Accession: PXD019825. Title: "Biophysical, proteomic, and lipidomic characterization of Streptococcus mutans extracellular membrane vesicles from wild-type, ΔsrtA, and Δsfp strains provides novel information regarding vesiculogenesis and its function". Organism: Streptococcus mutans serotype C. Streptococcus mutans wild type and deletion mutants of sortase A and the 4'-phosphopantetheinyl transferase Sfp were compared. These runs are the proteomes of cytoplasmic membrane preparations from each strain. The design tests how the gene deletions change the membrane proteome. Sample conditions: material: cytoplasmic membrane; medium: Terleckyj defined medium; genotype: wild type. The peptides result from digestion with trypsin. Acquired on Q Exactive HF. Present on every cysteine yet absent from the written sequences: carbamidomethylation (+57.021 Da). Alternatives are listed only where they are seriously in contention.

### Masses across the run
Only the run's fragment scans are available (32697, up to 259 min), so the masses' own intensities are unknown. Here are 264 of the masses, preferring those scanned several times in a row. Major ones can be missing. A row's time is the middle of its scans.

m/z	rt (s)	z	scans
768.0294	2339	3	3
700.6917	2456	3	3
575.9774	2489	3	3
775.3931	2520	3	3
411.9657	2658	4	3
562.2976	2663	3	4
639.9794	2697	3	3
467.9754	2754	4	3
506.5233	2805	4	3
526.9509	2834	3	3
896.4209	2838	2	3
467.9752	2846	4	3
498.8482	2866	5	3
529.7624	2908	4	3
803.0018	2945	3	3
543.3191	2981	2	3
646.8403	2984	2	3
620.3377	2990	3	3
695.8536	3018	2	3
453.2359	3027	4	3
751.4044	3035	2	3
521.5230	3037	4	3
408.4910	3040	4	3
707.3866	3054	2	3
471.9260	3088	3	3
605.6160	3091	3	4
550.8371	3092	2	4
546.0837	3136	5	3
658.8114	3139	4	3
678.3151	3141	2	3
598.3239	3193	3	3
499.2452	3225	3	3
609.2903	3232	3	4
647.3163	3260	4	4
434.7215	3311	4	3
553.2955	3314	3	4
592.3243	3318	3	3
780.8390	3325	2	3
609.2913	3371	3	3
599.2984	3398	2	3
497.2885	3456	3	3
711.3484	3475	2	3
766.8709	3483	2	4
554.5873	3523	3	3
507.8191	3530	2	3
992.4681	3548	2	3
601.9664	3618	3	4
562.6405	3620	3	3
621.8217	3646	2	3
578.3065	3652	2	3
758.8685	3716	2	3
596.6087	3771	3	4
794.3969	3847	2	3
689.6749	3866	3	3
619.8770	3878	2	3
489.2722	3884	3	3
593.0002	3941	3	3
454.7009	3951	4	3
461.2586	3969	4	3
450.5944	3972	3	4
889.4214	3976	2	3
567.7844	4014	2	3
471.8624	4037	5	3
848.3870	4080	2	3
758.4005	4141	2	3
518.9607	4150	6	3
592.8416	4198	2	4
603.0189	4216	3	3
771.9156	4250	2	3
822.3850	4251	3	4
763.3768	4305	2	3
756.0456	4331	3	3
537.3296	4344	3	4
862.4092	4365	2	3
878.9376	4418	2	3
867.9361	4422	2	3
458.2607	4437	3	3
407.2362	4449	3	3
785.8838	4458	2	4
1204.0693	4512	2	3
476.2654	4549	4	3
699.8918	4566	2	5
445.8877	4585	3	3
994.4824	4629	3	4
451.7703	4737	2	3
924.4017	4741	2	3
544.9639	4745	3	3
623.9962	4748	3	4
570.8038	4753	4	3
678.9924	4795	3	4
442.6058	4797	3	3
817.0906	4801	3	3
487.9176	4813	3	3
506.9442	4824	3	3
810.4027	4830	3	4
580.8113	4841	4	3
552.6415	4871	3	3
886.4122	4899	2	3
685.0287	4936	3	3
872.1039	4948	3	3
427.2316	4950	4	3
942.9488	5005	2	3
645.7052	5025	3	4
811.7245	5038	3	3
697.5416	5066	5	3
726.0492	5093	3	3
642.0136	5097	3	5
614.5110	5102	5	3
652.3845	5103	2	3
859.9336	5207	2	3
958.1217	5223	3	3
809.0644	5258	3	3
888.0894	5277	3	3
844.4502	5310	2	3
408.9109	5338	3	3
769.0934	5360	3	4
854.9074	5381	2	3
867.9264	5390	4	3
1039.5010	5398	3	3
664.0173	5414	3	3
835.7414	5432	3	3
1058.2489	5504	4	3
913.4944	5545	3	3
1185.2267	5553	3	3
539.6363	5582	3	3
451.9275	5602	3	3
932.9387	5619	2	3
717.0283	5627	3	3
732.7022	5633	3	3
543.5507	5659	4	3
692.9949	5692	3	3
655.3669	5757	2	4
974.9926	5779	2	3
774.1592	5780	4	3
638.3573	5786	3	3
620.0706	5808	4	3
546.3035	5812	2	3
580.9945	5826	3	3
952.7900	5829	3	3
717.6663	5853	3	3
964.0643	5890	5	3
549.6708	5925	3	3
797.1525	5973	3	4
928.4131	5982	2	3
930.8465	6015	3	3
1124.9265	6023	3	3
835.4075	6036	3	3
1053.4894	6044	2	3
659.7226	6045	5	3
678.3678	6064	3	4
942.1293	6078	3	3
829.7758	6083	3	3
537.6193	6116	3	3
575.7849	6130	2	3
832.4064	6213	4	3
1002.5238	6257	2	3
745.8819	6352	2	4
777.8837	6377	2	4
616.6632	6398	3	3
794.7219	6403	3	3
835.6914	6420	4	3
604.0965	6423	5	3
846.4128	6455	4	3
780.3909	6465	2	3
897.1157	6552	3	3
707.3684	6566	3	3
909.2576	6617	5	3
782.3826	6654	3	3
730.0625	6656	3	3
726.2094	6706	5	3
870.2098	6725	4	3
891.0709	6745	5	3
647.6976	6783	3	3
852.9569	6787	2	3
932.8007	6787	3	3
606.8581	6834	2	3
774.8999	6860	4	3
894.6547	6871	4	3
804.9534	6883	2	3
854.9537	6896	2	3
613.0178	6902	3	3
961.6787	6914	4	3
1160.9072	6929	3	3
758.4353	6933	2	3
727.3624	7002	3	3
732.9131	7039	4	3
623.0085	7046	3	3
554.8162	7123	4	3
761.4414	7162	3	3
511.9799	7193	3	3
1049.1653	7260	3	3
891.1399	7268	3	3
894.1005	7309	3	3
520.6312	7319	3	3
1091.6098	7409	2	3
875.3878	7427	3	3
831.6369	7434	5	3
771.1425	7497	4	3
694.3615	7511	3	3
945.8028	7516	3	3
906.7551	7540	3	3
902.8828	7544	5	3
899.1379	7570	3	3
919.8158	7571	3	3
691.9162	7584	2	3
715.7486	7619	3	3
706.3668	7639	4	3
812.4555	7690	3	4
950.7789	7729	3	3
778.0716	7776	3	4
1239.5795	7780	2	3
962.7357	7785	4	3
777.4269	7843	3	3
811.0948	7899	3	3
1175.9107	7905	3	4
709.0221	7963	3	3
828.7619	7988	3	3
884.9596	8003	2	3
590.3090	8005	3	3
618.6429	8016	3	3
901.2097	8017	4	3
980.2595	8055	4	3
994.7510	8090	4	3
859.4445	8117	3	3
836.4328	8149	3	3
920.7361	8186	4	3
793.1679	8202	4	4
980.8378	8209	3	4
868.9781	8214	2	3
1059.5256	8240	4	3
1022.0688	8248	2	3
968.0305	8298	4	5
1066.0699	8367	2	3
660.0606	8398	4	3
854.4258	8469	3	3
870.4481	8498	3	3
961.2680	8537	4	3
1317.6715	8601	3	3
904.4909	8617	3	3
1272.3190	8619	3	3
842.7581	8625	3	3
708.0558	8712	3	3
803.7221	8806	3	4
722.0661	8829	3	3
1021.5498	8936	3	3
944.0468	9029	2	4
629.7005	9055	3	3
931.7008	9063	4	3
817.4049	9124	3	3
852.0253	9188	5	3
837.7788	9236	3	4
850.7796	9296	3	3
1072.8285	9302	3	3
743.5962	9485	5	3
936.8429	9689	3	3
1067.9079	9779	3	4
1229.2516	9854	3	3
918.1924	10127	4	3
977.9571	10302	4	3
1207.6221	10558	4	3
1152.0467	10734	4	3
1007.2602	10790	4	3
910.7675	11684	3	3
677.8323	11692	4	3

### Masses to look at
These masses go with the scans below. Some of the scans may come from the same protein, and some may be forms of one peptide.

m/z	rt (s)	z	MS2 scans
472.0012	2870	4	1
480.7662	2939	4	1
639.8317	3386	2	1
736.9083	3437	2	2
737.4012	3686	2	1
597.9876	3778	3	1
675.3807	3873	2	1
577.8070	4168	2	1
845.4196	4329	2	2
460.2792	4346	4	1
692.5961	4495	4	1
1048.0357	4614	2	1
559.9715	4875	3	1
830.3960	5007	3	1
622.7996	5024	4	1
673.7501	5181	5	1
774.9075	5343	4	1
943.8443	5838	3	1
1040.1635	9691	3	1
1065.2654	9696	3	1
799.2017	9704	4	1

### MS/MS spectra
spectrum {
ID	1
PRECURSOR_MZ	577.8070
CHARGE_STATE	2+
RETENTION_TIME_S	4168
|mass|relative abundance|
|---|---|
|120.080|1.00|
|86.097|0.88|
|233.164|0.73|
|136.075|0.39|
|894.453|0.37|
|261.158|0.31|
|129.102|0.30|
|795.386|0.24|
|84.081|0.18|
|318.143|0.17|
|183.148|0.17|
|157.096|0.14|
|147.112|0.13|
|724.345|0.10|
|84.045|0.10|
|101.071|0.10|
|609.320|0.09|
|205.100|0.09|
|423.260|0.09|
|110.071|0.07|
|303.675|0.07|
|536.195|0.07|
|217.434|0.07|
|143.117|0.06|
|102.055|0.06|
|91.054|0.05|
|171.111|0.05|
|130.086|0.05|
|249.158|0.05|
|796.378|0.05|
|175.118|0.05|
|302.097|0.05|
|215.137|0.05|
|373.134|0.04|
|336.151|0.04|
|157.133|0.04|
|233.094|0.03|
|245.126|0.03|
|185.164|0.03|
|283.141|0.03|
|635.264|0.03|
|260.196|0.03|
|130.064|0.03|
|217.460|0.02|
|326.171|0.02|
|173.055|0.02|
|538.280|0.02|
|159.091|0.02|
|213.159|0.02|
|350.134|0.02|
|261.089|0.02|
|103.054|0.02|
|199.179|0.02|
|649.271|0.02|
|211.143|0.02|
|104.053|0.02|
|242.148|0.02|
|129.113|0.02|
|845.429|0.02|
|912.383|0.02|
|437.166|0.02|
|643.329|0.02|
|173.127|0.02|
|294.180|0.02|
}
Peak labels: {"147.112": "y1 +K", "260.196": "y2 +L", "423.260": "y3 +Y", "538.280": "y4 +D", "609.320": "y5 +A", "724.345": "y6 +D", "795.386": "y7 +A", "894.453": "y8 +V", "261.158": "b2 +FI", "129.102": "y1-H2O", "130.086": "y1-NH3", "233.164": "a2", "143.117": "internal VA-CO", "171.111": "internal VA", "185.164": "internal IV-CO", "213.159": "internal IV", "302.097": "internal DAD", "350.134": "internal ADY", "373.134": "internal ADAD", "84.081": "imm K-NH3", "86.097": "imm L/I", "120.080": "imm F", "136.075": "imm Y"}
Top candidate: FIVADADYLK
Certainty: very high, 99%
From: ABC3 transporter permease C-terminal domain-containing protein (SMU_1365c, Q8DTH6)

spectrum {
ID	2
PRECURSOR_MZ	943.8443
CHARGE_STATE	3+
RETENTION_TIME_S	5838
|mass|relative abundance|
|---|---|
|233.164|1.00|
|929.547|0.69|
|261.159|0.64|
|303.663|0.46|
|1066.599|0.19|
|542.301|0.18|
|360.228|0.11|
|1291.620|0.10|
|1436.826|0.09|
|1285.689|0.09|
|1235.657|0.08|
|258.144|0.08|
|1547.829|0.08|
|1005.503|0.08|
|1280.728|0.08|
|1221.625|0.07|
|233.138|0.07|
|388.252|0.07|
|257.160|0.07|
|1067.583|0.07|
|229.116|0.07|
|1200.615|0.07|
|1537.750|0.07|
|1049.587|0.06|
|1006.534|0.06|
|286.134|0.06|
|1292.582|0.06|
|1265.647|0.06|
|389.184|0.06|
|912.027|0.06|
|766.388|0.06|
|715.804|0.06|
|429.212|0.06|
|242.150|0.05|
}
Peak labels: {"388.252": "y3 +IQK", "929.547": "y8", "1066.599": "y9 +H", "1280.728": "y11 +TL", "1436.826": "y13 +GV", "1049.587": "y18++", "1235.657": "y22++", "261.159": "b2 +FI", "360.228": "b3 +V", "1265.647": "b11", "1221.625": "b22++", "257.160": "y2-H2O", "258.144": "y2-NH3", "766.388": "b14-H2O++", "233.164": "a2", "242.150": "internal IQ", "429.212": "internal PSML", "542.301": "internal PSMLL"}
Top candidate: FIVADADYLKEQGVTLHPSMLLIQK
Certainty: high, 90%
From: ABC3 transporter permease C-terminal domain-containing protein (SMU_1365c, Q8DTH6)

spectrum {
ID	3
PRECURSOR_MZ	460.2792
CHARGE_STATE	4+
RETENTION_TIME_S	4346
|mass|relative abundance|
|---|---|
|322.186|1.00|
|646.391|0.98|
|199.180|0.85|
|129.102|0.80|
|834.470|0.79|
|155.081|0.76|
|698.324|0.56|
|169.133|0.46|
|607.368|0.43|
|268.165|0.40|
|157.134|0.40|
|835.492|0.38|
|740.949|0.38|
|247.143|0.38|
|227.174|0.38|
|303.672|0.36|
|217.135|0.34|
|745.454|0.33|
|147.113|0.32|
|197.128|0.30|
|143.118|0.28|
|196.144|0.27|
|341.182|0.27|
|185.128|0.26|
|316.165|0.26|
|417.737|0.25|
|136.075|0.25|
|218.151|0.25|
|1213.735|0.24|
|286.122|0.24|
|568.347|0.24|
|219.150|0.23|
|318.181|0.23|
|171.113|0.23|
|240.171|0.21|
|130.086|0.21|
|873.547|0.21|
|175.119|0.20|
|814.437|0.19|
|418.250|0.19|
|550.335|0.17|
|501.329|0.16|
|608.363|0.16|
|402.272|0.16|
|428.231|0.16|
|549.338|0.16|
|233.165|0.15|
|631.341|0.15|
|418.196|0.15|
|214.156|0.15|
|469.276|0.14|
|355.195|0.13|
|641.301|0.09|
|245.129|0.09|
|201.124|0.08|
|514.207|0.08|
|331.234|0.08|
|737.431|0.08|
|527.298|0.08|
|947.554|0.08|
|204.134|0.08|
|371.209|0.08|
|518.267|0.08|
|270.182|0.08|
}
Peak labels: {"147.113": "y1 +K", "218.151": "y2 +A", "331.234": "y3 +L", "402.272": "y4 +A", "549.338": "y5 +F", "646.391": "y6 +P", "745.454": "y7 +V", "873.547": "y8 +K", "501.329": "y9++ +K", "1213.735": "y11 +PD", "607.368": "y11++", "740.949": "y14++ +PGI", "227.174": "b2 +II", "129.102": "y1-H2O", "130.086": "y1-NH3", "201.124": "y2-NH3", "550.335": "y10-NH3++", "947.554": "b9-H2O", "199.180": "a2", "268.165": "internal PGI", "286.122": "internal MPG", "316.165": "internal PFA", "341.182": "internal PDK", "469.276": "internal PDKK", "568.347": "internal PDKKV"}
Top candidate: IIMPGIPDKKVPFALAK
Certainty: very high, 99%
From: Uncharacterized protein SMU_988 (SMU_988, P34001)

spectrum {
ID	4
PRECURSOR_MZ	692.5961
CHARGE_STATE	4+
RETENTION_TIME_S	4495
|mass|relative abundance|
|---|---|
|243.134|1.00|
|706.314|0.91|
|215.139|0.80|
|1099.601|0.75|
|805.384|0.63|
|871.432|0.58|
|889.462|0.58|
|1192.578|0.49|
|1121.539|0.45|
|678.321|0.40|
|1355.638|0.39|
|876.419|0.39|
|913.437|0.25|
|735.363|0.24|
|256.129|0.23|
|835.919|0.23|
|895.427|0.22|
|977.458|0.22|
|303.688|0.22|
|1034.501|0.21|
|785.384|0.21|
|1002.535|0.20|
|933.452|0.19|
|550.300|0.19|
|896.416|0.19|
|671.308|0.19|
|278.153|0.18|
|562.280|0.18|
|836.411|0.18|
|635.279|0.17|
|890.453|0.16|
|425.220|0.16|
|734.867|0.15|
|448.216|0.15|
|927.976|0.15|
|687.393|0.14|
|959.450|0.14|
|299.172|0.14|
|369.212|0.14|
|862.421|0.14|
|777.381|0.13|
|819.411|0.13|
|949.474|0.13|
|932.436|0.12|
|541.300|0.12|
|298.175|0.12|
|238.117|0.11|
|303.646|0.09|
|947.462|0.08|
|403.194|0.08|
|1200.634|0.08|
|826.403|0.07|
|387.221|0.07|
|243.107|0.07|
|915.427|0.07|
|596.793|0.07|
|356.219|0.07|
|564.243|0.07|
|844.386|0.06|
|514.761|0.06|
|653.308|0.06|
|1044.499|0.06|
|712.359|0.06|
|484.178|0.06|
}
Peak labels: {"278.153": "y2 +MK", "425.220": "y3 +F", "562.280": "y4 +H", "819.411": "y6 +KE", "947.462": "y7 +Q", "1034.501": "y8 +S", "1121.539": "y9 +S", "1192.578": "y10 +A", "596.793": "y10++", "1355.638": "y11 +Y", "678.321": "y11++", "734.867": "y12++ +L", "785.384": "y13++ +T", "835.919": "y14++ +T", "871.432": "y15++ +A", "927.976": "y16++ +I", "243.134": "b2 +LE", "356.219": "b3 +L", "541.300": "b5 +GQ", "712.359": "b7 +GN", "826.403": "b8 +N", "913.437": "b9 +S", "862.421": "y15-H2O++", "895.427": "b9-H2O", "896.416": "b9-NH3", "215.139": "a2", "243.107": "internal GQG", "299.172": "internal LGQ", "387.221": "internal IATT", "735.363": "y12++ isotope"}
Top candidate: LELGQGNNSIATTLYASSQKEHFMK
Certainty: very high, 99%
From: ABC3 transporter permease C-terminal domain-containing protein (SMU_1365c, Q8DTH6)

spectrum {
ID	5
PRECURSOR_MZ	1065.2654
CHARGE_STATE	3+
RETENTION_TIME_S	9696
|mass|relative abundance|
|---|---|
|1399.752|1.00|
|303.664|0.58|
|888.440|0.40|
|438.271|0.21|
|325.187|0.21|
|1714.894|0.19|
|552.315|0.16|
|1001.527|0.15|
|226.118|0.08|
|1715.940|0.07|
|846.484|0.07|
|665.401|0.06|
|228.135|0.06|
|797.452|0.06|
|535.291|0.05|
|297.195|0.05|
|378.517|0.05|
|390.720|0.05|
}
Peak labels: {"888.440": "y7", "1001.527": "y8 +L", "1399.752": "y12", "228.135": "b2 +IN", "325.187": "b3 +P", "552.315": "b6 +AGV", "665.401": "b7 +I", "535.291": "b6-NH3", "297.195": "a3", "226.118": "internal PAG", "438.271": "internal PAGVI"}
Top candidate: INPAGVIPVIFASSITTIPSTILPFFQHGR
Certainty: high, 90%
From: Protein translocase subunit SecY (secY, A0AAX1K0Z6)

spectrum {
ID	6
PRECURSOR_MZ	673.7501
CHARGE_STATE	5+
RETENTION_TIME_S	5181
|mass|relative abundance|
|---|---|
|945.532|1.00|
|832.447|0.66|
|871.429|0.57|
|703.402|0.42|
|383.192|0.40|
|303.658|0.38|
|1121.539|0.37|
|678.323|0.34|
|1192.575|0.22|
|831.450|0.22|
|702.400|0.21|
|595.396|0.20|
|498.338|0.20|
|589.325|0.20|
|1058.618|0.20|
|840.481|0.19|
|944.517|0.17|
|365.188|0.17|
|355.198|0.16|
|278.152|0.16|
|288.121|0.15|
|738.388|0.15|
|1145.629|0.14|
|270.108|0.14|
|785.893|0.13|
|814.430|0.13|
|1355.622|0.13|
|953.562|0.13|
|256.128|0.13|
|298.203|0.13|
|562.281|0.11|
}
Compared with scan 4, this peptide measures about 597.36 Da heavier. The peaks in common include scan 4's y2, y4, y9, y10, y11, y11++ and y15++. Moved by the same mass: scan 4's b2 to 840.481 (b7 here), b3 to 953.562 (b8 here).
Peak labels: {"278.152": "y2 +MK", "562.281": "y4 +HF", "1121.539": "y9", "1192.575": "y10 +A", "1355.622": "y11 +Y", "678.323": "y11++", "871.429": "y15++", "840.481": "b7", "953.562": "b8 +L", "589.325": "b11-H2O++"}
Top candidate: LDIQKLELGQGNNSIATTLYASSQKEHFMK
Certainty: high, 90%
From: ABC3 transporter permease C-terminal domain-containing protein (SMU_1365c, Q8DTH6)

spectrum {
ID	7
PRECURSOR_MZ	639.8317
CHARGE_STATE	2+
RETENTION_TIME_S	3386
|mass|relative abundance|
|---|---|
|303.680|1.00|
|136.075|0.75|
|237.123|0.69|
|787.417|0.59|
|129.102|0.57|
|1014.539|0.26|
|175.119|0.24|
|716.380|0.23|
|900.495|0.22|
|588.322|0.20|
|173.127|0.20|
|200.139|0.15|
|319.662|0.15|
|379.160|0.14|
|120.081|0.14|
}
Peak labels: {"175.119": "y1 +R", "588.322": "y4 +YLH", "716.380": "y5 +Q", "787.417": "y6 +A", "900.495": "y7 +L", "1014.539": "y8 +N", "379.160": "b3 +TYN", "237.123": "a2", "136.075": "imm Y"}
Top candidate: TYNLAQYLHR
Certainty: very high, 99%
From: Uncharacterized protein SMU_988 (SMU_988, P34001)

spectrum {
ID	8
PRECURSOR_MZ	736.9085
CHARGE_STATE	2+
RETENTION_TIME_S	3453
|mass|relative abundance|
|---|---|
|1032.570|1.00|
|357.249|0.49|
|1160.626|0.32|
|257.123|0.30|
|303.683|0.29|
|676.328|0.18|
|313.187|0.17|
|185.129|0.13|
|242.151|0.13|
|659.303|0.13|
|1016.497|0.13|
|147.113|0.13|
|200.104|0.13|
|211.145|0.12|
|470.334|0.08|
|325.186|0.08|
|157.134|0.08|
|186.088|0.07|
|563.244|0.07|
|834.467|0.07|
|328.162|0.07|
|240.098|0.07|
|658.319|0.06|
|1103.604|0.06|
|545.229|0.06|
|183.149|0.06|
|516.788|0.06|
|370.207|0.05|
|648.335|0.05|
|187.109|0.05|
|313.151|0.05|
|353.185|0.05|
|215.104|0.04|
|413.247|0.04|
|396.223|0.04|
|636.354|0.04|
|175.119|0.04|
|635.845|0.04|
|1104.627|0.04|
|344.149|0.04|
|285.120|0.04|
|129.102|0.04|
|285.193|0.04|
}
Peak labels: {"147.113": "y1 +K", "357.249": "y3 +PL", "470.334": "y4 +L", "834.467": "y7 +NSY", "1032.570": "y9 +PT", "516.788": "y9++", "1103.604": "y10 +A", "1160.626": "y11 +G", "185.129": "b2 +LA", "313.187": "b3 +Q", "370.207": "b4 +G", "129.102": "y1-H2O", "635.845": "y12-H2O++", "353.185": "b4-NH3", "157.134": "a2", "285.193": "a3", "183.149": "internal LP-CO", "186.088": "internal QG", "200.104": "internal AQ", "211.145": "internal LP", "257.123": "internal AQG", "313.151": "internal PTN", "328.162": "internal AQGA", "563.244": "internal PTNSY", "676.328": "internal PTNSYL"}
Top candidate: LAQGAPTNSYLPLK
Certainty: very high, 99%
From: Protein translocase subunit SecY (secY, A0AAX1K0Z6)

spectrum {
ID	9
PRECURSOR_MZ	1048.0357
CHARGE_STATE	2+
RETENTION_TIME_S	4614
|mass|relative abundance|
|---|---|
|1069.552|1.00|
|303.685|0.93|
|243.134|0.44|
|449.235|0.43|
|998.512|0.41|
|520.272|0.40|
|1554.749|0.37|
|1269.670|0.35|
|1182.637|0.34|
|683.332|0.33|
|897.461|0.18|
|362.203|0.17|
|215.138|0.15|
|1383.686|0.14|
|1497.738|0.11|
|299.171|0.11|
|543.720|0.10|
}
Against scan 4, this peptide measures about 672.30 Da lighter. Shared peaks include scan 4's b2. Moved by the same mass: scan 4's y8 to 362.203 (y3 here), y9 to 449.235 (y4 here), y10 to 520.272 (y5 here), y11 to 683.332 (y6 here).
Peak labels: {"362.203": "y3 +SQK", "449.235": "y4 +S", "520.272": "y5 +A", "683.332": "y6 +Y", "897.461": "y8 +TL", "998.512": "y9 +T", "1069.552": "y10 +A", "1182.637": "y11 +I", "1269.670": "y12 +S", "1383.686": "y13 +N", "1497.738": "y14 +N", "1554.749": "y15 +G", "243.134": "b2 +LE", "215.138": "a2", "299.171": "internal LGQ"}
Top candidate: LELGQGNNSIATTLYASSQK
Certainty: very high, 99%
From: ABC3 transporter permease C-terminal domain-containing protein (SMU_1365c, Q8DTH6)

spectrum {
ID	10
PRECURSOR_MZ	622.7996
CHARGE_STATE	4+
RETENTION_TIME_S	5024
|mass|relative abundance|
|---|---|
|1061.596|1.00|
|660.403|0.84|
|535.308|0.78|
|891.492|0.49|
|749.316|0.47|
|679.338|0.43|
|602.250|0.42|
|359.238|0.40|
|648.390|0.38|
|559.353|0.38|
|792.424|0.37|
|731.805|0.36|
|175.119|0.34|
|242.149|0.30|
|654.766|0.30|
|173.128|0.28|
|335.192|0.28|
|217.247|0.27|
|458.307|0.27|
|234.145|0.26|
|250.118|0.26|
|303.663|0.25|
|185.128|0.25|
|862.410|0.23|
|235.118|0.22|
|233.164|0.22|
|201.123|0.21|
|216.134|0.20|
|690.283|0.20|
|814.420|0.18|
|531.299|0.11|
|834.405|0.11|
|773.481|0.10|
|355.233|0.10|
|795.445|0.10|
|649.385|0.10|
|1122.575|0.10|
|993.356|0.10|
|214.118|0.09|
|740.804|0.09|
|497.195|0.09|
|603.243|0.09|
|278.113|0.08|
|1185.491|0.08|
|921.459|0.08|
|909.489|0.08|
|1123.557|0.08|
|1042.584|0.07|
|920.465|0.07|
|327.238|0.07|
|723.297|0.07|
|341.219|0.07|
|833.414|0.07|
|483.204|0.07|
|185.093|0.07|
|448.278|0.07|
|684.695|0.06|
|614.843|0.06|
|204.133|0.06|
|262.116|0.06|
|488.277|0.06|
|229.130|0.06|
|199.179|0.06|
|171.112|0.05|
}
Peak labels: {"234.145": "y2 +SK", "335.192": "y3 +T", "448.278": "y4 +L", "535.308": "y5 +S", "648.390": "y6 +I", "909.489": "y8 +NF", "278.113": "b2 +NY", "497.195": "b7++", "654.766": "b10++ +LSD", "690.283": "b11++ +A", "740.804": "b12++ +T", "216.134": "y2-H2O", "891.492": "y8-H2O", "731.805": "b12-H2O++", "250.118": "a2"}
Top candidate: NYYHDYHLSDATVNFISLTSK
Certainty: very high, 99%
From: ABC3 transporter permease C-terminal domain-containing protein (SMU_1365c, Q8DTH6)
Apparently also in the isolation window: SKPHVNIGTIGHVDHGKTTLTAAITTVLAR/5 at m/z 622.55, with y1 175.119, y3 359.238, y4 458.307, y5 559.353, y6 660.403, y7 773.481

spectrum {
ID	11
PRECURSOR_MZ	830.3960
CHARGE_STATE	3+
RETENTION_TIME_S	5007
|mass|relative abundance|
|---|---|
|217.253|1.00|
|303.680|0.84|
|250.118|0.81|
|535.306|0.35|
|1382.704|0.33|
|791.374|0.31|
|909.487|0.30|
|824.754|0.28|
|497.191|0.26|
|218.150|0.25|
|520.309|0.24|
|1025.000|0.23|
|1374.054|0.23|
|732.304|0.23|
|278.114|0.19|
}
Peak labels: {"535.306": "y5", "909.487": "y8 +NFI", "1382.704": "y13", "278.114": "b2 +NY", "497.191": "b7++", "732.304": "b12-NH3++", "250.118": "a2"}
Top candidate: NYYHDYHLSDATVNFISLTSK selected as M+1
Certainty: high, 90%
From: ABC3 transporter permease C-terminal domain-containing protein (SMU_1365c, Q8DTH6)

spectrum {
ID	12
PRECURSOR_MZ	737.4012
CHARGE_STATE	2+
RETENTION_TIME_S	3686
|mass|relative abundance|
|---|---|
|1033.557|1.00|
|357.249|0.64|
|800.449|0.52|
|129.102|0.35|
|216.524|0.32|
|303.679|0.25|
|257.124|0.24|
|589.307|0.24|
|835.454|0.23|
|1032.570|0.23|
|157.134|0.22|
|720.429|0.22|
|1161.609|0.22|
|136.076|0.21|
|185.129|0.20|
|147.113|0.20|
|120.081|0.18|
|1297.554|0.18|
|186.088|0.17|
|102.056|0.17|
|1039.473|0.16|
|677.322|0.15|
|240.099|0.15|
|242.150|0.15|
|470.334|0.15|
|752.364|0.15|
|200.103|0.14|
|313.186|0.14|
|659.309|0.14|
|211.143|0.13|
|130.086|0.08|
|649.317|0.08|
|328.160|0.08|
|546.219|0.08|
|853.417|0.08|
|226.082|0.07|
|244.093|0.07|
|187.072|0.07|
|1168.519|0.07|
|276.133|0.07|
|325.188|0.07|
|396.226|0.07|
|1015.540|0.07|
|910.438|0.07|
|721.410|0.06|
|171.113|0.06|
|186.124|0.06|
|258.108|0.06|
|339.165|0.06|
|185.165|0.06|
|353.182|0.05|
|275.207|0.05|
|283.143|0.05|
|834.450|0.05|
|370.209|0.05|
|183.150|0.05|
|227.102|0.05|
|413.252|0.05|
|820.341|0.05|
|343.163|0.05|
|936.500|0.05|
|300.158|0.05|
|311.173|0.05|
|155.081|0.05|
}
Compared with scan 8, this peptide measures about 0.99 Da heavier. The peaks in common include scan 8's b2, b3, b4, y1, y3 and y4. Shifted by that mass: scan 8's y7 to 835.454, y9 to 1033.557, y11 to 1161.609.
Peak labels: {"147.113": "y1 +K", "357.249": "y3 +PL", "470.334": "y4 +L", "720.429": "y6 +SY", "835.454": "y7 +N[Deamidated]", "936.500": "y8 +T", "1033.557": "y9 +P", "1161.609": "y11 +GA", "185.129": "b2 +LA", "313.186": "b3 +Q", "370.209": "b4 +G", "129.102": "y1-H2O", "130.086": "y1-NH3", "1015.540": "y9-H2O", "353.182": "b4-NH3", "157.134": "a2", "257.124": "internal AQG", "328.160": "internal AQGA", "136.076": "imm Y"}
Top candidate: LAQGAPTN[Deamidated]SYLPLK
Certainty: very high, 98%
From: Protein translocase subunit SecY (secY, A0AAX1K0Z6)

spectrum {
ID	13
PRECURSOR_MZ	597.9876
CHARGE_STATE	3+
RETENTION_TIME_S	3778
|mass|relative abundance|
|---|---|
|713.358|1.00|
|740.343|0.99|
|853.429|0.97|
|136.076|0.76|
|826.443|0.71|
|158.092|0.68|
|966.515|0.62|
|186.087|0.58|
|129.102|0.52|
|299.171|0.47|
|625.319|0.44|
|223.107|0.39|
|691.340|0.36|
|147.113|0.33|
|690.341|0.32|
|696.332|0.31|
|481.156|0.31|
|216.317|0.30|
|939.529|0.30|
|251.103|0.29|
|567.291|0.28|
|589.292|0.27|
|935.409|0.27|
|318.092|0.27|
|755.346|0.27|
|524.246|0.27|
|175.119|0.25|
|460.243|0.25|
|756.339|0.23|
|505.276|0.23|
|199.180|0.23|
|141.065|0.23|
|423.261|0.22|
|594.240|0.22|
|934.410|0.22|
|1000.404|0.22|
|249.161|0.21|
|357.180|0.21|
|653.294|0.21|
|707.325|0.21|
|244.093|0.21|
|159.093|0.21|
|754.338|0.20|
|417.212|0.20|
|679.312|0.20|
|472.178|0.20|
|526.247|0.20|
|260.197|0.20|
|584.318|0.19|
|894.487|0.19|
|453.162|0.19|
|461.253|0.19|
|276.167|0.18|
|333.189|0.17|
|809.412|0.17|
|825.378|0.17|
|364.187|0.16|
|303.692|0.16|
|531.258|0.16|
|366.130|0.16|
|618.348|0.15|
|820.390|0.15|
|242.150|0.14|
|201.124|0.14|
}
Peak labels: {"147.113": "y1 +K", "260.197": "y2 +I", "423.261": "y3 +Y", "625.319": "y5 +SD", "740.343": "y6 +D", "853.429": "y7 +L", "966.515": "y8 +L", "584.318": "b5", "713.358": "b6 +E", "357.180": "b6++", "826.443": "b7 +I", "939.529": "b8 +L", "129.102": "y1-H2O", "567.291": "b5-NH3", "696.332": "b6-NH3", "809.412": "b7-NH3", "244.093": "internal NE", "318.092": "internal DSD", "366.130": "internal SDY", "472.178": "internal NNNE", "481.156": "internal DSDY", "136.076": "imm Y"}
Top candidate: KLNNNEILLDSDYIK
Certainty: very high, 99%
From: ABC3 transporter permease C-terminal domain-containing protein (SMU_1365c, Q8DTH6)
Apparently also in the isolation window: NAISYLQDETETM[Oxidation]TR/3 at m/z 596.61, with y1 175.119, b2 186.087, y2 276.167, b3 299.171, y4 524.246, y5 653.294, y6 754.338

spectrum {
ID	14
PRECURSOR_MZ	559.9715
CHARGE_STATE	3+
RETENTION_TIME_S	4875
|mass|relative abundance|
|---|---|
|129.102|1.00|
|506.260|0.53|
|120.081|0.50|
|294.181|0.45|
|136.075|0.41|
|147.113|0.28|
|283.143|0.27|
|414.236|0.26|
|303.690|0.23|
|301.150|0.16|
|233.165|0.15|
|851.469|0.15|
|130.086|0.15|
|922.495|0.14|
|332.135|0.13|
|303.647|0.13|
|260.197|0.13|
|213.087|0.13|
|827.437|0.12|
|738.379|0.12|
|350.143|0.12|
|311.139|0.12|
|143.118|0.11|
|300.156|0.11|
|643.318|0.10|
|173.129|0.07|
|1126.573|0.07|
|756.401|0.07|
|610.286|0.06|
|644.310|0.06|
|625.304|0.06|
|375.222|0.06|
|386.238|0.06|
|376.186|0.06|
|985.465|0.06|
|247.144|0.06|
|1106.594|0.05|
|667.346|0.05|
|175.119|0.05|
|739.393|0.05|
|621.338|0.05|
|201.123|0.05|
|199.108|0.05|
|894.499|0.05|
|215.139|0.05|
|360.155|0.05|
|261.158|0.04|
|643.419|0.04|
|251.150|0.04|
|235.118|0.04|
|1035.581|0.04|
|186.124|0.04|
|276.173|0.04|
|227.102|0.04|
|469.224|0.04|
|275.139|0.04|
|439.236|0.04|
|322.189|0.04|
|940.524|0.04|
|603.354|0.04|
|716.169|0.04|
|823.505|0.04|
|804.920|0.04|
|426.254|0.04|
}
Peak labels: {"147.113": "y1 +K", "294.181": "y2 +F", "506.260": "y4 +PD", "643.318": "y5 +H", "756.401": "y6 +L", "827.437": "y7 +A", "940.524": "y8 +L", "1126.573": "y10 +DA", "439.236": "b3 +KYF", "667.346": "b5 +LD", "738.379": "b6 +A", "851.469": "b7 +L", "922.495": "b8 +A", "1035.581": "b9 +L", "129.102": "y1-H2O", "130.086": "y1-NH3", "625.304": "y5-H2O", "275.139": "b2-NH3", "213.087": "internal PD", "233.165": "internal FL-CO", "235.118": "internal HP", "251.150": "internal LH", "261.158": "internal FL", "283.143": "internal YF-CO", "300.156": "internal LDA", "311.139": "internal YF", "322.189": "internal ALH", "350.143": "internal HPD", "360.155": "internal PDF", "376.186": "internal FLD", "120.081": "imm F", "136.075": "imm Y"}
Top candidate: KYFLDALALHPDFK
Certainty: very high, 99%
From: Uncharacterized protein (Q53UB2)

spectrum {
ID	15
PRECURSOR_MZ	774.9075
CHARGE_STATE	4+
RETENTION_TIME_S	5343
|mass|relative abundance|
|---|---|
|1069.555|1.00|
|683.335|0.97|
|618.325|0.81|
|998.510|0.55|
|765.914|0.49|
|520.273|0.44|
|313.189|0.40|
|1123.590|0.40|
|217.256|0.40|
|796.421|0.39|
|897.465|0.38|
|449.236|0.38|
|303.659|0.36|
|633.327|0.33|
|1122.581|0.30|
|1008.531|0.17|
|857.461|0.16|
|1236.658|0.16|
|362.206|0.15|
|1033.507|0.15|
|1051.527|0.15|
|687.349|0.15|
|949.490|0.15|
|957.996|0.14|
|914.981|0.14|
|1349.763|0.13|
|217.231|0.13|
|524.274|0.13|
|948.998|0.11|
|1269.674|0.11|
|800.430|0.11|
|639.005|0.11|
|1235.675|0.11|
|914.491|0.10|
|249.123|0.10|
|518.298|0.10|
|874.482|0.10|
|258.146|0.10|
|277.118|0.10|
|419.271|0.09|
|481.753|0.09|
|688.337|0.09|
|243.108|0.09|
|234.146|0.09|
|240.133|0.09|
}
Against scan 9, the neutral mass is about 1001.54 Da heavier. Shared peaks include scan 9's y3, y4, y5, y6, y8, y9, y10 and y12.
Peak labels: {"362.206": "y3 +SQK", "449.236": "y4 +S", "520.273": "y5 +A", "683.335": "y6 +Y", "796.421": "y7 +L", "897.465": "y8 +T", "998.510": "y9 +T", "1069.555": "y10 +A", "1269.674": "y12 +SI", "277.118": "b2 +FE", "518.298": "b4 +KL", "633.327": "b5 +D", "874.482": "b7 +IQ", "800.430": "b14++", "857.461": "b15++ +N", "914.491": "b16++ +N", "957.996": "b17++ +S", "639.005": "b17+++", "258.146": "y2-NH3", "1051.527": "y10-H2O", "948.998": "b17-H2O++", "949.490": "b17-NH3++", "249.123": "a2", "243.108": "internal GQG"}
Top candidate: FEKLDIQKLELGQGNNSIATTLYASSQK
Certainty: very high, 99%
From: ABC3 transporter permease C-terminal domain-containing protein (SMU_1365c, Q8DTH6)
Apparently also in the isolation window: QALIDYLIPMKDK/2 at m/z 774.43, with b3 313.189, y5 618.325, y9 1122.581, y10 1235.675

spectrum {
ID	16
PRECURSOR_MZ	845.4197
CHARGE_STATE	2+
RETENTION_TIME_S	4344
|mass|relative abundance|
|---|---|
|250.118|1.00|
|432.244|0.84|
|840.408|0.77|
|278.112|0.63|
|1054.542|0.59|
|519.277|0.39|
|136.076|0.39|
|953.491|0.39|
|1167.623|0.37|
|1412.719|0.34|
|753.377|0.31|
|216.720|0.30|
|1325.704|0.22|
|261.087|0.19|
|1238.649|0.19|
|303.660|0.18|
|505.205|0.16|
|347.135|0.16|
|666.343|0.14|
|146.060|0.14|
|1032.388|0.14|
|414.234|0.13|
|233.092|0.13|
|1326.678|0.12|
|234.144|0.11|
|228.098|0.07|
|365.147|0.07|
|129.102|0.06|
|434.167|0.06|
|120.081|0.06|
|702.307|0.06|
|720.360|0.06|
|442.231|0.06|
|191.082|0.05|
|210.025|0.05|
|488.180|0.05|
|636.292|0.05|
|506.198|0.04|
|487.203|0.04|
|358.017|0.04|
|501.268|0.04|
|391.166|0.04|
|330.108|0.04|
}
Peak labels: {"234.144": "y2 +SK", "432.244": "y4 +PT", "519.277": "y5 +S", "666.343": "y6 +F", "753.377": "y7 +S", "840.408": "y8 +S", "953.491": "y9 +I", "1054.542": "y10 +T", "1167.623": "y11 +L", "1238.649": "y12 +A", "1325.704": "y13 +S", "1412.719": "y14 +S", "278.112": "b2 +NY", "365.147": "b3 +S", "636.292": "b6 +SAL", "129.102": "y1-H2O", "414.234": "y4-H2O", "501.268": "y5-H2O", "261.087": "b2-NH3", "347.135": "b3-H2O", "434.167": "b4-H2O", "505.205": "b5-H2O", "250.118": "a2", "120.081": "imm F", "136.076": "imm Y"}
Top candidate: NYSSALTISSFSPTSK
Certainty: very high, 99%
From: ABC3 transporter permease C-terminal domain-containing protein (SMU_1365c, Q8DTH6)

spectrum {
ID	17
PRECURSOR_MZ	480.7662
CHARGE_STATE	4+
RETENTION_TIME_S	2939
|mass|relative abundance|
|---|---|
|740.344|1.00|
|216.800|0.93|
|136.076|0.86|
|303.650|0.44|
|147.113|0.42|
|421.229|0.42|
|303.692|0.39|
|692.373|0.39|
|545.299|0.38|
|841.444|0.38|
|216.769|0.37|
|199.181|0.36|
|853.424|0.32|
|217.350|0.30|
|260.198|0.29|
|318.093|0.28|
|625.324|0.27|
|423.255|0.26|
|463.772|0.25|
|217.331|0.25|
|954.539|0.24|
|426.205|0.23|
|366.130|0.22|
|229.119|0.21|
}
Compared with scan 13, the neutral mass is about 128.09 Da heavier. Recurring here: that scan's y1, y2, y3, y5, y6 and y7. Shifted by that mass, divided by the ion's charge: scan 13's b6 to 841.444 (b7 here), b6++ to 421.229 (b7++ here), b7 to 954.539 (b8 here).
Peak labels: {"147.113": "y1 +K", "260.198": "y2 +I", "423.255": "y3 +Y", "625.324": "y5 +SD", "740.344": "y6 +D", "853.424": "y7 +L", "841.444": "b7", "421.229": "b7++", "954.539": "b8 +I", "229.119": "internal LD", "318.093": "internal DSD", "366.130": "internal SDY", "136.076": "imm Y"}
Top candidate: KKLNNNEILLDSDYIK
Certainty: very high, 99%
From: ABC3 transporter permease C-terminal domain-containing protein (SMU_1365c, Q8DTH6)

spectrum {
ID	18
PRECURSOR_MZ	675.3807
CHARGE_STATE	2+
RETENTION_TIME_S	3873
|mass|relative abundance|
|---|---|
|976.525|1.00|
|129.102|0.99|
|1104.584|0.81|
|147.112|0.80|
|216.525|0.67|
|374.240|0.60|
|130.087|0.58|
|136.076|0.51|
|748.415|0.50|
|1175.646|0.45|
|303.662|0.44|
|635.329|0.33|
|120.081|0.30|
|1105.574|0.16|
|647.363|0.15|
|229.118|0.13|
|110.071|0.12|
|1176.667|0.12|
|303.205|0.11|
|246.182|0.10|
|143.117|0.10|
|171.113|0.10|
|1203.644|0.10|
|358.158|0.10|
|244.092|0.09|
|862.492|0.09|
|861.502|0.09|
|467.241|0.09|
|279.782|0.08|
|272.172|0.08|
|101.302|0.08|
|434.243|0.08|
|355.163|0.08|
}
Peak labels: {"147.112": "y1 +K", "246.182": "y2 +V", "303.205": "y3 +G", "374.240": "y4 +A", "467.241": "b3 +RYF", "635.329": "b5 +PA", "748.415": "b6 +L", "861.502": "b7 +L", "976.525": "b8 +D", "1104.584": "b10 +AG", "1203.644": "b11 +V", "129.102": "y1-H2O", "130.087": "y1-NH3", "1175.646": "y11-H2O", "229.118": "internal LD", "244.092": "internal DAG", "120.081": "imm F", "136.076": "imm Y"}
Top candidate: RYFPALLDAGVK
Certainty: very high, 99%
From: Uncharacterized protein SMU_988 (SMU_988, P34001)

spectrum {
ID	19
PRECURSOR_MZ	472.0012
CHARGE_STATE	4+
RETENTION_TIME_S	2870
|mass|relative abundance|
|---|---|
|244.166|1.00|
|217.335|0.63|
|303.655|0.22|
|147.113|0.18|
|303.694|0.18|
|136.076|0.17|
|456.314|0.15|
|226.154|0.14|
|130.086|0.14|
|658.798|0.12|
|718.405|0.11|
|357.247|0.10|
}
Peak labels: {"147.113": "y1 +K", "244.166": "y2 +P", "357.247": "y3 +I", "456.314": "y4 +V", "658.798": "b12++", "130.086": "y1-NH3", "226.154": "y2-H2O", "136.076": "imm Y"}
Top candidate: KN[Deamidated]GQELSHYSNGIVIPK
Certainty: low, 50%
Competing matches: KNGQELSHYSN[Deamidated]GIVIPK - very low, 30%; something else - very low, 20%
From: ABC3 transporter permease C-terminal domain-containing protein (SMU_1365c, Q8DTH6)

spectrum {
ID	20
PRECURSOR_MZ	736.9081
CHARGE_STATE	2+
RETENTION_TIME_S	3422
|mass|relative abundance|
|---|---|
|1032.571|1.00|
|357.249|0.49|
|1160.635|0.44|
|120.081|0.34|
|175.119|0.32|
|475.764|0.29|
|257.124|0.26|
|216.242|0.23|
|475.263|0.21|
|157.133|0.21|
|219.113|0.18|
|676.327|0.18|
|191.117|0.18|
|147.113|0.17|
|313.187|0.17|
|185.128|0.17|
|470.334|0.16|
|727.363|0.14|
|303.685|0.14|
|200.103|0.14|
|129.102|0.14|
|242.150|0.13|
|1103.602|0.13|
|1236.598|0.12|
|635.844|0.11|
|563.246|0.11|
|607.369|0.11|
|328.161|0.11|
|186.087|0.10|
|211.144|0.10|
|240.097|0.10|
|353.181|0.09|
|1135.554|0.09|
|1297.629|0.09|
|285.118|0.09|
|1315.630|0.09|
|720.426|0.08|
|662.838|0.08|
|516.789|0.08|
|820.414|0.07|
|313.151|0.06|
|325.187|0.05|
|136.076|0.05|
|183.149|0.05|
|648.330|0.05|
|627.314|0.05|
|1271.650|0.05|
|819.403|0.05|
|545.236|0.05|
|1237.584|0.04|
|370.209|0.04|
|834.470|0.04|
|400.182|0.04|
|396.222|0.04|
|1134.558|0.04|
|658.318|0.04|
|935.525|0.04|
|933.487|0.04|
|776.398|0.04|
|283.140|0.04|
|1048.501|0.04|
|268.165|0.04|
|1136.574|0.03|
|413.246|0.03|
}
Same precursor as scan 8. Recurring here: scan 8's y1, y3, y4, y7, y9, y9++, y10 and y11.
Peak labels: {"147.113": "y1 +K", "357.249": "y3 +PL", "470.334": "y4 +L", "720.426": "y6 +SY", "834.470": "y7 +N", "935.525": "y8 +T", "1032.571": "y9 +P", "516.789": "y9++", "1103.602": "y10 +A", "1160.635": "y11 +G", "185.128": "b2 +LA", "313.187": "b3 +Q", "370.209": "b4 +G", "129.102": "y1-H2O", "1271.650": "y12-NH3", "635.844": "y12-H2O++", "353.181": "b4-NH3", "157.133": "a2", "183.149": "internal LP-CO", "186.087": "internal QG", "200.103": "internal AQ", "211.144": "internal LP", "257.124": "internal AQG", "313.151": "internal PTN", "328.161": "internal AQGA", "400.182": "internal PTNS", "563.246": "internal PTNSY", "676.327": "internal PTNSYL", "136.076": "imm Y"}
Top candidate: LAQGAPTNSYLPLK
Certainty: very high, 99%
From: Protein translocase subunit SecY (secY, A0AAX1K0Z6)

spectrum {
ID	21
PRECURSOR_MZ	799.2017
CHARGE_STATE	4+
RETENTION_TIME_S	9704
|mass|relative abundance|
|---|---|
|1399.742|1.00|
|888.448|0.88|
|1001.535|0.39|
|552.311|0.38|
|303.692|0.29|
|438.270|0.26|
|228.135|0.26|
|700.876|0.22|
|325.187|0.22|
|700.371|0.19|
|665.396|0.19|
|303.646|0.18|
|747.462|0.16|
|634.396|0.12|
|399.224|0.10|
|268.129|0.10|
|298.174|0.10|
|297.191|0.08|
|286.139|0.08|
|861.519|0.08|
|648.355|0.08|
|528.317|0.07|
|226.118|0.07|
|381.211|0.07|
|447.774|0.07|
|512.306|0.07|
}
Same neutral mass as scan 5, in a different charge state and at about the same time. Recurring here: scan 5's b2, b3, b6, b7, y7, y8 and y12.
Peak labels: {"888.448": "y7", "1001.535": "y8 +L", "1399.742": "y12", "700.371": "y12++", "228.135": "b2 +IN", "325.187": "b3 +P", "552.311": "b6 +AGV", "665.396": "b7 +I", "861.519": "b9 +PV", "297.191": "a3", "226.118": "internal PAG", "268.129": "internal PST-H2O", "286.139": "internal PST", "298.174": "internal IPS", "399.224": "internal TIPS", "438.270": "internal PAGVI", "512.306": "internal PSTIL", "528.317": "internal PVIFA", "700.876": "y12++ isotope"}
Top candidate: INPAGVIPVIFASSITTIPSTILPFFQHGR
Certainty: high, 90%
From: Protein translocase subunit SecY (secY, A0AAX1K0Z6)

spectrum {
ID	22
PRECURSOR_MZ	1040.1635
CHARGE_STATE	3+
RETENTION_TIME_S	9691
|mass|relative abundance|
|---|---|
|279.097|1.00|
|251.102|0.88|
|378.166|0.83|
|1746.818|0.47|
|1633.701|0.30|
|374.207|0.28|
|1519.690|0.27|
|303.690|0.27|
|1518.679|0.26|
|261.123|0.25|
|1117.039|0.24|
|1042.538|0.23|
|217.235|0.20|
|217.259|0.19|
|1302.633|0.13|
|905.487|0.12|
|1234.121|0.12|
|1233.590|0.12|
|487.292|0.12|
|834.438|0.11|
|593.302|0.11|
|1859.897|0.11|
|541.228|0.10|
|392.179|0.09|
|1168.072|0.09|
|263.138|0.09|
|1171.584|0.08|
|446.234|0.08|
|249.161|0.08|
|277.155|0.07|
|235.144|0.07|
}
Peak labels: {"446.234": "y4", "593.302": "y5 +F", "834.438": "y7 +LQ", "905.487": "y8 +A", "1042.538": "y9 +H", "1171.584": "y10 +E", "1302.633": "y11 +M", "1518.679": "y13 +SE", "1633.701": "y14 +D", "1746.818": "y15 +L", "1859.897": "y16 +I", "1117.039": "y19++ +PYL", "279.097": "b2 +DY", "378.166": "b3 +V", "541.228": "b4 +Y", "251.102": "a2", "235.144": "internal YV-CO", "249.161": "internal YI-CO", "261.123": "internal PY", "263.138": "internal YV", "277.155": "internal YI", "374.207": "internal PYL", "487.292": "internal PYLI", "1519.690": "y13 isotope"}
Top candidate: DYVYIMTPYLILDSEMEHALQFAAER
Certainty: very high, 99%
From: Uncharacterized protein SMU_988 (SMU_988, P34001)

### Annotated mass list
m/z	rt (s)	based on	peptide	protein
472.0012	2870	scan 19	KN[Deamidated]GQELSHYSNGIVIPK (uncertain)	ABC3 transporter permease C-terminal domain-containing protein (Q8DTH6)
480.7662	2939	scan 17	KKLNNNEILLDSDYIK	ABC3 transporter permease C-terminal domain-containing protein (Q8DTH6)
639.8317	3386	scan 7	TYNLAQYLHR	SMU_988
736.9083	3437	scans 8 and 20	LAQGAPTNSYLPLK	secY
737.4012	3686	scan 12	LAQGAPTN[Deamidated]SYLPLK	secY
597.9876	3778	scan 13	KLNNNEILLDSDYIK	ABC3 transporter permease C-terminal domain-containing protein (Q8DTH6)
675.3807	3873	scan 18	RYFPALLDAGVK	SMU_988
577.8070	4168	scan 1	FIVADADYLK	ABC3 transporter permease C-terminal domain-containing protein (Q8DTH6)
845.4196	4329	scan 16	NYSSALTISSFSPTSK	ABC3 transporter permease C-terminal domain-containing protein (Q8DTH6)
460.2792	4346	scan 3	IIMPGIPDKKVPFALAK	SMU_988
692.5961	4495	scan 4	LELGQGNNSIATTLYASSQKEHFMK	ABC3 transporter permease C-terminal domain-containing protein (Q8DTH6)
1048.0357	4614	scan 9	LELGQGNNSIATTLYASSQK	ABC3 transporter permease C-terminal domain-containing protein (Q8DTH6)
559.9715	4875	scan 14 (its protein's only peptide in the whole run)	KYFLDALALHPDFK	Uncharacterized protein (Q53UB2) (rests on one peptide)
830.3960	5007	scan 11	NYYHDYHLSDATVNFISLTSK selected as M+1	ABC3 transporter permease C-terminal domain-containing protein (Q8DTH6)
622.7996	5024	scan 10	NYYHDYHLSDATVNFISLTSK	ABC3 transporter permease C-terminal domain-containing protein (Q8DTH6)
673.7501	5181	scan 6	LDIQKLELGQGNNSIATTLYASSQKEHFMK	ABC3 transporter permease C-terminal domain-containing protein (Q8DTH6)
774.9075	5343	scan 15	FEKLDIQKLELGQGNNSIATTLYASSQK	ABC3 transporter permease C-terminal domain-containing protein (Q8DTH6)
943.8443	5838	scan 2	FIVADADYLKEQGVTLHPSMLLIQK	ABC3 transporter permease C-terminal domain-containing protein (Q8DTH6)
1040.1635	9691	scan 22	DYVYIMTPYLILDSEMEHALQFAAER	SMU_988
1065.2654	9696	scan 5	INPAGVIPVIFASSITTIPSTILPFFQHGR	secY
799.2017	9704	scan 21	INPAGVIPVIFASSITTIPSTILPFFQHGR	secY

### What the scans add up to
- Scans 1, 2, 4, 6, 9, 10, 11, 13, 15, 16, 17 and 19: 11 peptides of ABC3 transporter permease C-terminal domain-containing protein (SMU_1365c, Q8DTH6). These scans cover residues 50-70, 99-114, 125-140, 491-523, 527-543 and 584-608 of its 781 residues.
- Scans 3, 7, 18 and 22: 4 peptides of Uncharacterized protein SMU_988 (SMU_988, P34001). These scans cover residues 80-89, 310-335 and 341-369 of its 461 residues.
- Scans 5, 8, 12, 20 and 21: 2 peptides of Protein translocase subunit SecY (secY, A0AAX1K0Z6). These scans cover residues 250-293 of its 434 residues.